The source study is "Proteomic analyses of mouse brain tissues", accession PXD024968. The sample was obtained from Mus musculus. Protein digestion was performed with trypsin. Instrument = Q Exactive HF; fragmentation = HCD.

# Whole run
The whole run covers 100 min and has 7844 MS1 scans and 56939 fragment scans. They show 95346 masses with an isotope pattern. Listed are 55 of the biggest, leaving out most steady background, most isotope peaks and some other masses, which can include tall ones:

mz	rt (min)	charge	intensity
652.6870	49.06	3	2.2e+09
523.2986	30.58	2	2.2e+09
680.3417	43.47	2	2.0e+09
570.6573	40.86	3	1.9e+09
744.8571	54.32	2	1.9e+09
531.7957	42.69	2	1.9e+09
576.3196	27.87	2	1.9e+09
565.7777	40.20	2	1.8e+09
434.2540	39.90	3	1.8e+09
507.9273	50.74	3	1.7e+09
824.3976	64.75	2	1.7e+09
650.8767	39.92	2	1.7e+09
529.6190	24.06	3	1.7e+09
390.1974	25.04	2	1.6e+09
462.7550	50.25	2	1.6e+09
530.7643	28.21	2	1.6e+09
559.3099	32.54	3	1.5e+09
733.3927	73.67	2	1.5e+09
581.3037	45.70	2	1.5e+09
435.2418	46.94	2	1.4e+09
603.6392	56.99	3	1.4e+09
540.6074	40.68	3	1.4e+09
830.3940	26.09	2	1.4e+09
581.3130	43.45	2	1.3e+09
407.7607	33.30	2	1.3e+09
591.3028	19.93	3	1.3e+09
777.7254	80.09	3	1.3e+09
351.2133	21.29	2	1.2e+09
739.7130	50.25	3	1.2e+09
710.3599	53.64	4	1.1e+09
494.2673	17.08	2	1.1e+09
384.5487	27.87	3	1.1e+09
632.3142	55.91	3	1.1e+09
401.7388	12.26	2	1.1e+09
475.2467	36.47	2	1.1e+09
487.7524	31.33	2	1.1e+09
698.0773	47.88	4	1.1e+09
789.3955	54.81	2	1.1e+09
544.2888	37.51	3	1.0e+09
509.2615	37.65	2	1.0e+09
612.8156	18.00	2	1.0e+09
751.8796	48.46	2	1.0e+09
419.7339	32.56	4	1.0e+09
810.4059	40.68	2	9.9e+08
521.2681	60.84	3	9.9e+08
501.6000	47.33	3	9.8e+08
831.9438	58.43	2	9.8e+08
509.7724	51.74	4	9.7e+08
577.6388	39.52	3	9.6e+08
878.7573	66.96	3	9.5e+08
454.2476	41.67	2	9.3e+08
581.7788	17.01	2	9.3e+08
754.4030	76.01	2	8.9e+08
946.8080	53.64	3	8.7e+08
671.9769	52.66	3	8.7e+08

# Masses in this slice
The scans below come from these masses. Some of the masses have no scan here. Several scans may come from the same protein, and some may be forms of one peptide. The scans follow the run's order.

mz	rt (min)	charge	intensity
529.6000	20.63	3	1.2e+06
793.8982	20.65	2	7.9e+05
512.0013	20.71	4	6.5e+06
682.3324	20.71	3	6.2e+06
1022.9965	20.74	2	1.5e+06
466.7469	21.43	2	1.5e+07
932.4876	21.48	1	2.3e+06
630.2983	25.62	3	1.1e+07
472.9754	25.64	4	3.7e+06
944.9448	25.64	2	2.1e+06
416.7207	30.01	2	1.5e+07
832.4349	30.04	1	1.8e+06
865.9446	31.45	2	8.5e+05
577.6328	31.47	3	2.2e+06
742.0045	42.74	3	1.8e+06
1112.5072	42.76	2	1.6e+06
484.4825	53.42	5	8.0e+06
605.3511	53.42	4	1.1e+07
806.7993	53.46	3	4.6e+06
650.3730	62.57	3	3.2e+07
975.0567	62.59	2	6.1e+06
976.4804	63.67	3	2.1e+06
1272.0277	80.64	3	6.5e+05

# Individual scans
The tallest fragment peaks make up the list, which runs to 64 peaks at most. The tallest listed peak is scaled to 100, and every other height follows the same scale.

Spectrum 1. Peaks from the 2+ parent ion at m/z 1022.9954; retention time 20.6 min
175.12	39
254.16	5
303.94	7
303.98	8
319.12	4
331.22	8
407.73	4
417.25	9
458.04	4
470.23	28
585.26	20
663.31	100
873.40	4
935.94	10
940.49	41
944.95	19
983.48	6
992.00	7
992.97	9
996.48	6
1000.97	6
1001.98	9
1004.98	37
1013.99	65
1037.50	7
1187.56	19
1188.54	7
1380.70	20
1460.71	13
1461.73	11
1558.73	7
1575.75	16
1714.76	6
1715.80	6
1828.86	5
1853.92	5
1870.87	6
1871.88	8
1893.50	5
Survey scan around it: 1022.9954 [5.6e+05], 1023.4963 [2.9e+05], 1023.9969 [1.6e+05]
Rank 1: RPTDDGGSEITGYHVERR
How sure: 0.90
Other candidates: none close
Source protein: Titin (Ttn, A2ASS6)
Identified fragments: 1013.99 p-H2O^2 | 175.12 y1 | 470.23 b4 | 585.26 b5 | 944.95 y17^2 | 1575.75 y14 | 1460.71 y13 | 935.94 b17^2 | 331.22 y2 | 1871.88 y17-NH3 | 1558.73 y14-NH3 | 1714.76 b16 | 1870.87 b17 | 254.16 b2

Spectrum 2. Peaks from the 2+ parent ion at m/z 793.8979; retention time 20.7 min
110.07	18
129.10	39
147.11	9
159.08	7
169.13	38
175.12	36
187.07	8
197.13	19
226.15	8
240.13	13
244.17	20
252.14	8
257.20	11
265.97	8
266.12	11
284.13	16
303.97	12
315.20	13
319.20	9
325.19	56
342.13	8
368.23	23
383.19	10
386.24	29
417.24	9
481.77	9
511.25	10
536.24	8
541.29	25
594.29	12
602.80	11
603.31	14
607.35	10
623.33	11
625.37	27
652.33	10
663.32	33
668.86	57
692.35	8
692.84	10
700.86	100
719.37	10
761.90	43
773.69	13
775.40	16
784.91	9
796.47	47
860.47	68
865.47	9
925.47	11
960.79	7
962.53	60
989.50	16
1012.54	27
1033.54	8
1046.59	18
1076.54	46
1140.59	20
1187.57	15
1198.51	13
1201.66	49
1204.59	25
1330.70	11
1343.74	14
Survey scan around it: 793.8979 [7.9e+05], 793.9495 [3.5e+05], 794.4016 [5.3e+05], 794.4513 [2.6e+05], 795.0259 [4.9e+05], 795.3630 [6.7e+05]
Rank 1: GEPVQSEPVKM(ox)VDR
How sure: 0.99
Other candidates: none close
Source protein: Titin (Ttn, A2ASS6)
Identified fragments: 700.86 y12^2 | 860.47 y7 | 668.86 y12-CH4SO^2 | 325.19 internal-PVQ | 796.47 y7-CH4SO | 1076.54 y9 | 761.90 p-CH4SO^2 | 175.12 y1 | 1012.54 y9-CH4SO | 1204.59 y10 | 284.13 b3 | 989.50 y8 | 1187.57 y10-NH3 | 594.29 y10-NH3^2 | 602.80 y10^2 | 383.19 b4 | 692.84 y12-NH3^2 M+1 | 652.33 y11^2 | 511.25 b5 | 692.35 y12-NH3^2 | 536.24 y4 | 1033.54 b10-H2O | 187.07 b2 | 159.08 a2

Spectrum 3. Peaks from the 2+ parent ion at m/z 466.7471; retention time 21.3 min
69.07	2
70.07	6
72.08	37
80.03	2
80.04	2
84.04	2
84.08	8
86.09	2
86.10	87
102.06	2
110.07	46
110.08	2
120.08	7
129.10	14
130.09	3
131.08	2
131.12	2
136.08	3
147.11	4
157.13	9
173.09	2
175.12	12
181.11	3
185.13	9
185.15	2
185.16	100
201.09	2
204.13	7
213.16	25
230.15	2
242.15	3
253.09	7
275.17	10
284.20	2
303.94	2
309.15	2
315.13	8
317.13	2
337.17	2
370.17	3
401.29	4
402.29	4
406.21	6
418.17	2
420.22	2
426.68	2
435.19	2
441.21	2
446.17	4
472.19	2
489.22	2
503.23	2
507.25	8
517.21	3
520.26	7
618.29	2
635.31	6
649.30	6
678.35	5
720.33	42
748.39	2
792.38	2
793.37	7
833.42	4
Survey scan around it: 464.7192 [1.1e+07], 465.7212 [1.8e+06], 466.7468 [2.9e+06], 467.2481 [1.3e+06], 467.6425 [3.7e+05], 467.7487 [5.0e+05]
Rank 1: VIAENMAGK
How sure: 0.99
Other candidates: none close
Source protein: Titin (Ttn, A2ASS6)
Identified fragments: 185.16 a2 | 86.10 L/I immonium | 720.33 y7 | 72.08 V immonium | 213.16 b2 | 129.10 y1-H2O | 275.17 y3 | 157.13 internal-IA-CO | 185.13 internal-IA | 315.13 internal-AEN | 84.08 K-NH3 immonium | 520.26 y5 | 204.13 y2 | 649.30 y6 | 406.21 y4 | 147.11 y1 | 446.17 internal-AENM | 833.42 y8 | 130.09 y1-NH3 | 201.09 internal-AE | 102.06 E immonium | 317.13 internal-NMA | 284.20 b3 | 84.04 E-H2O immonium | 503.23 y5-NH3 | 173.09 internal-AE-CO

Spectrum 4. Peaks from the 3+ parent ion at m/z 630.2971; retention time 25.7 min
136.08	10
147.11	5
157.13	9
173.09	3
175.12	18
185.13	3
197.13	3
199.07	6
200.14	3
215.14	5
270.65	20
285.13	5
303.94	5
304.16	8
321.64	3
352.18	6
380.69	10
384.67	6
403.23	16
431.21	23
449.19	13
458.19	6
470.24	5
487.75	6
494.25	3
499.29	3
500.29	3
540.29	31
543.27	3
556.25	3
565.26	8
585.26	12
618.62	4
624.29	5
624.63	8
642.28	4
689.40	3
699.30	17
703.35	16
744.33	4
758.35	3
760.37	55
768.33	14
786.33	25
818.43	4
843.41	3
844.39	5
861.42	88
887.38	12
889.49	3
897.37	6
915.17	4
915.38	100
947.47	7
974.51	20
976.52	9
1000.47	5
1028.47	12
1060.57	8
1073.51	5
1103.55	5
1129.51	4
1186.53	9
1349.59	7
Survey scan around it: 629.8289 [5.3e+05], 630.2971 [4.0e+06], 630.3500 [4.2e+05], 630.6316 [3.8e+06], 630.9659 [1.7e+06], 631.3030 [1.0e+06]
Relative to scan 1, the neutral mass is about 156.11 Da lighter. The peaks in common include that scan's b4, b5 and y1.
Rank 1: RPTDDGGSEITGYHVER
How sure: 0.99
Other candidates: none close
Source protein: Titin (Ttn, A2ASS6)
Identified fragments: 915.38 b9 | 861.42 y7 | 760.37 y6 | 540.29 y4 | 786.33 b8 | 431.21 y7^2 | 270.65 y4^2 | 974.51 y8 | 175.12 y1 | 699.30 b7 | 403.23 y3 | 703.35 y5 | 768.33 b8-H2O | 449.19 b9-H2O^2 | 1028.47 b10 | 887.38 a9 | 585.26 b5 | 136.08 Y immonium | 380.69 y6^2 | 1186.53 b12 | 304.16 y2 | 624.63 p-NH3^3 | 565.26 b11^2 | 1349.59 b13 | 487.75 y8^2 | 352.18 y5^2 | 458.19 b9^2 | 384.67 b8-H2O^2 | 897.37 b9-H2O | 470.24 b4 | 844.39 y7-NH3 | 1103.55 y9 | 215.14 internal-IT | 1000.47 a10 | 642.28 b6 | 1129.51 b11 | 556.25 b11-H2O^2 | 321.64 b6^2 | 543.27 y9-H2O^2 | 197.13 internal-IT-H2O | 843.41 y7-H2O

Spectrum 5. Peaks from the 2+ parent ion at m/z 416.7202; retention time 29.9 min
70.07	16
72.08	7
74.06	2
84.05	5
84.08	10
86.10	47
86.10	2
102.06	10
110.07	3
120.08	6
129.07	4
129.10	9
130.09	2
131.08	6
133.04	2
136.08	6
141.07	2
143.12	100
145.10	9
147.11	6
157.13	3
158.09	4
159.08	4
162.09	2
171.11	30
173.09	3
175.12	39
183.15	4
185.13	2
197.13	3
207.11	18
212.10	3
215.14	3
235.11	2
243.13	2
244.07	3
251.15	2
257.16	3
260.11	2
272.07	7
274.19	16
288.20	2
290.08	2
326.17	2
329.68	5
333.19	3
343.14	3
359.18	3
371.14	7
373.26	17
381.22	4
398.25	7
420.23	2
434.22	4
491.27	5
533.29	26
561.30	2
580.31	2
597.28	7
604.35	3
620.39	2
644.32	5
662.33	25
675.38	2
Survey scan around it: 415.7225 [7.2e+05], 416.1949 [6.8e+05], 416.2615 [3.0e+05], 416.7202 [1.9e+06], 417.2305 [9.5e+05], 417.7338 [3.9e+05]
Rank 1: GLEC(cam)VVR
How sure: 0.99
Other candidates: none close
Source protein: Titin (Ttn, A2ASS6)
Identified fragments: 143.12 a2 | 86.10 L/I immonium | 175.12 y1 | 171.11 b2 | 533.29 y4 | 662.33 y5 | 373.26 y3 | 274.19 y2 | 102.06 E immonium | 272.07 internal-EC(cam)-H2O | 72.08 V immonium | 644.32 y5-H2O | 84.05 E-H2O immonium | 158.09 y1-NH3 | 257.16 y2-NH3 | 215.14 internal-LE-CO | 260.11 internal-C(cam)V | 290.08 internal-EC(cam) | 243.13 internal-LE | 133.04 C(cam) immonium
Probable co-eluting peptide: ASALAC(cam)LK, 2+, precursor 417.23. Ions: 147.11 y1 | 159.08 b2 | 420.23 y3 | 491.27 y4 | 604.35 y5 | 675.38 y6

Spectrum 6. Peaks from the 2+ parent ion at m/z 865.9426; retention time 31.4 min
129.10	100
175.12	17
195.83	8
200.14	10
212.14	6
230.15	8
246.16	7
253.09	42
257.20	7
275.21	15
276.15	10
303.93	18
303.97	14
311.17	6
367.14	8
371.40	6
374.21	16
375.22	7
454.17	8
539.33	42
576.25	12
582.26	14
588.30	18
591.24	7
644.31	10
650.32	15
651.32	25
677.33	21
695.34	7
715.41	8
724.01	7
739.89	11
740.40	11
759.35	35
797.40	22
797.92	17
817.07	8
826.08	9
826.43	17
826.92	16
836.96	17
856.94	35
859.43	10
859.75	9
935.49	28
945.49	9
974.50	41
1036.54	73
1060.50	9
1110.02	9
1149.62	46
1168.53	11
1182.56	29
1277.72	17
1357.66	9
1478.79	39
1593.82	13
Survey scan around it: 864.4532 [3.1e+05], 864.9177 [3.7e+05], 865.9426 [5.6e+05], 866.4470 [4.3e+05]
Rank 1: HDGGSKITGYVIEAQR
How sure: 0.99
Other candidates: none close
Source protein: Titin (Ttn, A2ASS6)
Identified fragments: 1036.54 y9 | 1149.62 y10 | 253.09 b2 | 1478.79 y14 | 856.94 p-H2O^2 | 935.49 y8 | 797.40 y15^2 | 677.33 b7-H2O | 175.12 y1 | 1277.72 y11 | 374.21 y3 | 582.26 b6 | 1593.82 y15 | 740.40 y14^2 M+1 | 739.89 y14^2 | 1357.66 b13 | 367.14 b4 | 454.17 b5 | 715.41 y6 | 695.34 b7

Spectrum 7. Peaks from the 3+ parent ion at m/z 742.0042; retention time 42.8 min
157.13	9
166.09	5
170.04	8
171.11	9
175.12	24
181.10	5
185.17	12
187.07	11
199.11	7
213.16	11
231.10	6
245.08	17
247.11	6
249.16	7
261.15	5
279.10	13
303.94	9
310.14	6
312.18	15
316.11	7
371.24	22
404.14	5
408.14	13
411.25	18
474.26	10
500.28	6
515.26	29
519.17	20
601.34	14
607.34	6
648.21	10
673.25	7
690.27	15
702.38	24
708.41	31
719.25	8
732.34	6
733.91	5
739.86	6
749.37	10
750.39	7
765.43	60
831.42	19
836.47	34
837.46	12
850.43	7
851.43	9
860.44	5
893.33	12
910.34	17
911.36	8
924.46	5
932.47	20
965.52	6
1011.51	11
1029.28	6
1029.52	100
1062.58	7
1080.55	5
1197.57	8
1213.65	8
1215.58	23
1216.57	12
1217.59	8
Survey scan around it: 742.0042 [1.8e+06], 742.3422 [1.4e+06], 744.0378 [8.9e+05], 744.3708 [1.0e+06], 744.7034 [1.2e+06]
Rank 1: VM(ox)AENEYGVGEPTETTEPVR
How sure: 0.99
Other candidates: none close
Source protein: Titin (Ttn, A2ASS6)
Identified fragments: 1029.52 y9 | 515.26 y9^2 | 175.12 y1 | 702.38 y6 | 1215.58 y11 | 371.24 y3 | 932.47 y8 | 831.42 y7 | 690.27 b6 | 601.34 y5 | 893.33 b8-NH3 | 1011.51 y9-H2O | 1197.57 y11-H2O | 673.25 b6-NH3 | 500.28 y4 | 247.11 b2

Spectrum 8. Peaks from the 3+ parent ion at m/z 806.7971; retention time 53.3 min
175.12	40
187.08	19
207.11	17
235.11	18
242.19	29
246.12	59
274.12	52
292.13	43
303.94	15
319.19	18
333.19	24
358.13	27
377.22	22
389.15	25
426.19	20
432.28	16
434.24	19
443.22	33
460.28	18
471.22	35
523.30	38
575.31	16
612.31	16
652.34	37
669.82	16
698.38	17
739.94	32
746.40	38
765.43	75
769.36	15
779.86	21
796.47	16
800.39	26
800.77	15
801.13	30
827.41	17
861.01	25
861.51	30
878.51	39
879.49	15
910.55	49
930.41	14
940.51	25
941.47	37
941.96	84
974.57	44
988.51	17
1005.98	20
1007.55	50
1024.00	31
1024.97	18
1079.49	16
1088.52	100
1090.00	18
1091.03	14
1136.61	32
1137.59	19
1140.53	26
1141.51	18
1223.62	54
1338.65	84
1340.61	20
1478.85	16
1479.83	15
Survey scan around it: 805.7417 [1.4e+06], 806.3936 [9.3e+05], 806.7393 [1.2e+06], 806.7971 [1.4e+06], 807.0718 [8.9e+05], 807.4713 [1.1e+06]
Rank 1: AGDNIKVEIPVLGRPKPTVTWK
How sure: 0.90
Other candidates: none close
Source protein: Titin (Ttn, A2ASS6)
Identified fragments: 910.55 y16^2 | 974.57 y17^2 | 471.22 b5 | 443.22 a5 | 739.94 y13^2 | 1136.61 b11 | 861.51 y15^2 M+1 | 801.13 p-NH3^3 | 358.13 b4 | 861.01 y15^2 | 940.51 b9 | 333.19 y2 | 434.24 y3 | 698.38 b7 | 827.41 b8 | 1478.85 y13 | 796.47 y14^2

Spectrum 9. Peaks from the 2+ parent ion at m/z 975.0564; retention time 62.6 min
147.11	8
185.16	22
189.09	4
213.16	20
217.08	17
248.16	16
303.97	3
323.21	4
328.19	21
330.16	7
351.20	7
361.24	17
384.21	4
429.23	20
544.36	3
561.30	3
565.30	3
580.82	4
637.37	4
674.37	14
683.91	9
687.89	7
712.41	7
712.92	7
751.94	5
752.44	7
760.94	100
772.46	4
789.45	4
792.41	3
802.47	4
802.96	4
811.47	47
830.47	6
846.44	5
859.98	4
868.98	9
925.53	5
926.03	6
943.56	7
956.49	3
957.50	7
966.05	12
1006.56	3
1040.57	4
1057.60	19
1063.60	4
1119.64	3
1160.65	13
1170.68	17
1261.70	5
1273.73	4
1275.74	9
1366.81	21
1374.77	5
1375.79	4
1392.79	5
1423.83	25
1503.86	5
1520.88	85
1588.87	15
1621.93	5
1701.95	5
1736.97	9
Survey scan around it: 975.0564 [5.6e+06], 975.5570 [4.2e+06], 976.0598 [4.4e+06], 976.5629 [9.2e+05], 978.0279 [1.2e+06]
Rank 1: VLDTPGPVLNLRPTDITK
How sure: 0.99
Other candidates: none close
Source protein: Titin (Ttn, A2ASS6)
Identified fragments: 760.94 y14^2 | 1520.88 y14 | 811.47 y15^2 | 1423.83 y13 | 185.16 a2 | 1366.81 y12 | 328.19 b3 | 213.16 b2 | 429.23 b4 | 1057.60 y9 | 361.24 y3 | 217.08 internal-DT | 1170.68 y10 | 248.16 y2 | 1588.87 b15 | 674.37 y6 | 966.05 p-H2O^2 | 868.98 y16^2 | 683.91 y12^2 | 1275.74 b12 | 147.11 y1 | 330.16 internal-LDT | 712.92 y13^2 M+1 | 943.56 y8 | 752.44 y14-H2O^2 M+1 | 351.20 internal-PGPV | 712.41 y13^2 | 830.47 y7 | 926.03 y17^2 M+1 | 751.94 y14-H2O^2 | 1503.86 y14-NH3 | 1621.93 y15 | 1701.95 b16 | 925.53 y17^2 | 802.96 y15-NH3^2 | 189.09 internal-DT-CO | 1040.57 y9-NH3 | 802.47 y15-H2O^2 | 1006.56 b10 | 565.30 b6-H2O | 1119.64 b11

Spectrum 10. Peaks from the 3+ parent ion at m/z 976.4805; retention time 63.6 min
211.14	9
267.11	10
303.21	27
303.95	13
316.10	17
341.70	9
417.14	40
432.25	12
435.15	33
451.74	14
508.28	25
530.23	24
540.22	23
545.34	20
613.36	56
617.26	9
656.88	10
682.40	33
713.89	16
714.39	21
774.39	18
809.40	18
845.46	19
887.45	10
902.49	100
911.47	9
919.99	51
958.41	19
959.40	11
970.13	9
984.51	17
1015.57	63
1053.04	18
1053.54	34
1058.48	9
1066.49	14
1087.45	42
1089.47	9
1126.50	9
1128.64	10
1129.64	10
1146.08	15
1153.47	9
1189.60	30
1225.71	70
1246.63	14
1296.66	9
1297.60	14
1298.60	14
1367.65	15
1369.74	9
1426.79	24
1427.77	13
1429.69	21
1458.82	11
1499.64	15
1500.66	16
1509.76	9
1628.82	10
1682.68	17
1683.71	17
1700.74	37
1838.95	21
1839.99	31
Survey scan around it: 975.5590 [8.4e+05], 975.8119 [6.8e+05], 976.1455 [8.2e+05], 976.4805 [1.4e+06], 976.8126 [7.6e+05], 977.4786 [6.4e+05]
Rank 1: DSMTISWHEPLSDGGSPILGYHIERK via the M+2 peak
How sure: 0.99
Other candidates: none close
Source protein: Titin (Ttn, A2ASS6)
Identified fragments: 902.49 y7 | 1225.71 y10 | 1015.57 y8 | 613.36 y10^2 | 919.99 y17^2 | 1087.45 b9 | 417.14 b4-H2O | 1700.74 b16 | 1053.54 y19^2 M+1 | 435.15 b4 | 682.40 y5 | 1189.60 y21^2 | 303.21 y2 | 508.28 y8^2 | 530.23 b5-H2O | 1426.79 y13 | 540.22 internal-SWHE | 714.39 y13^2 M+1 | 1838.95 y17 | 545.34 y4 | 958.41 b8 | 845.46 y6 | 1053.04 y19^2 | 316.10 b3-H2O | 984.51 y18^2 | 1682.68 b16-H2O | 713.89 y13^2 | 1500.66 b13 M+1 | 1499.64 b13 | 1146.08 y20^2 | 451.74 y7^2 | 1298.60 b11 M+1 | 1297.60 b11 | 432.25 y3 | 1628.82 y15 | 267.11 internal-HE | 1129.64 y9 M+1 | 1128.64 y9 | 656.88 y11^2 | 1296.66 y23^2 | 341.70 y5^2 | 211.14 internal-PL | 911.47 y17-NH3^2 | 617.26 b6-H2O | 970.13 p-NH3^3 | 1369.74 y12

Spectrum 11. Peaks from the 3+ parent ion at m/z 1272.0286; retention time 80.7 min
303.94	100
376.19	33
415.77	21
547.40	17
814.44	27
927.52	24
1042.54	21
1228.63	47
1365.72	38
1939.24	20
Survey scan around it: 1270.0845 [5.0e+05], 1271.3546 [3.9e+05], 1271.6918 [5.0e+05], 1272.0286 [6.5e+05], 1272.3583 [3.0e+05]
Rank 1: VLDTPGPVLNLRPTDITKDSVTLHWDLPLIDGGSR via the M+3 peak
How sure: 0.55
Other candidates: none close
Source protein: Titin (Ttn, A2ASS6), if the peptide is right
Identified fragments: 1228.63 y11 | 376.19 y4 | 814.44 y8 | 927.52 y9 | 1042.54 y10

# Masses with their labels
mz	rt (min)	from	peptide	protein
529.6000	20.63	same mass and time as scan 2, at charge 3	GEPVQSEPVKM(ox)VDR	Ttn
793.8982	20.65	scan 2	GEPVQSEPVKM(ox)VDR	Ttn
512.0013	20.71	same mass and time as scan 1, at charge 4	RPTDDGGSEITGYHVERR	Ttn
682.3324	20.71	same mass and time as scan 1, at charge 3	RPTDDGGSEITGYHVERR	Ttn
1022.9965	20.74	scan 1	RPTDDGGSEITGYHVERR	Ttn
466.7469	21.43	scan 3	VIAENMAGK	Ttn
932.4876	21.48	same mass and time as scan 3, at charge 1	VIAENMAGK	Ttn
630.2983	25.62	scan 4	RPTDDGGSEITGYHVER	Ttn
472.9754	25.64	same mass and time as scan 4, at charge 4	RPTDDGGSEITGYHVER	Ttn
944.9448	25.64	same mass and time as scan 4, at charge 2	RPTDDGGSEITGYHVER	Ttn
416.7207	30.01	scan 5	GLEC(cam)VVR	Ttn
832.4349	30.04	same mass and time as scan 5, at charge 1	GLEC(cam)VVR	Ttn
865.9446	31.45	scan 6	HDGGSKITGYVIEAQR	Ttn
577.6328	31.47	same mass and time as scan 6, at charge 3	HDGGSKITGYVIEAQR	Ttn
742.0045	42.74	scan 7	VM(ox)AENEYGVGEPTETTEPVR	Ttn
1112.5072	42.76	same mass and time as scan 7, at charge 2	VM(ox)AENEYGVGEPTETTEPVR	Ttn
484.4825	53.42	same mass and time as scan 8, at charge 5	AGDNIKVEIPVLGRPKPTVTWK	Ttn
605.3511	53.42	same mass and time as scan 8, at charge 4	AGDNIKVEIPVLGRPKPTVTWK	Ttn
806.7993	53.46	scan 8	AGDNIKVEIPVLGRPKPTVTWK	Ttn
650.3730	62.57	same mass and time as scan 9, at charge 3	VLDTPGPVLNLRPTDITK	Ttn
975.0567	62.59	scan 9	VLDTPGPVLNLRPTDITK	Ttn
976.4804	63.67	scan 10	DSMTISWHEPLSDGGSPILGYHIERK via the M+2 peak	Ttn
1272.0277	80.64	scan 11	VLDTPGPVLNLRPTDITKDSVTLHWDLPLIDGGSR via the M+3 peak (uncertain)	Ttn, if the peptide is right

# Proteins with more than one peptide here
- Scans 1, 2, 3, 4, 5, 6, 7, 8, 9 and 10: 10 peptides of Titin (Ttn, A2ASS6). These scans cover residues 22344-22357, 22383-22400, 22653-22670, 22730-22749, 22779-22794, 22808-22814, 22868-22889, 23062-23087 and 23122-23130 of its 35213 residues. Scan 11 may belong here too.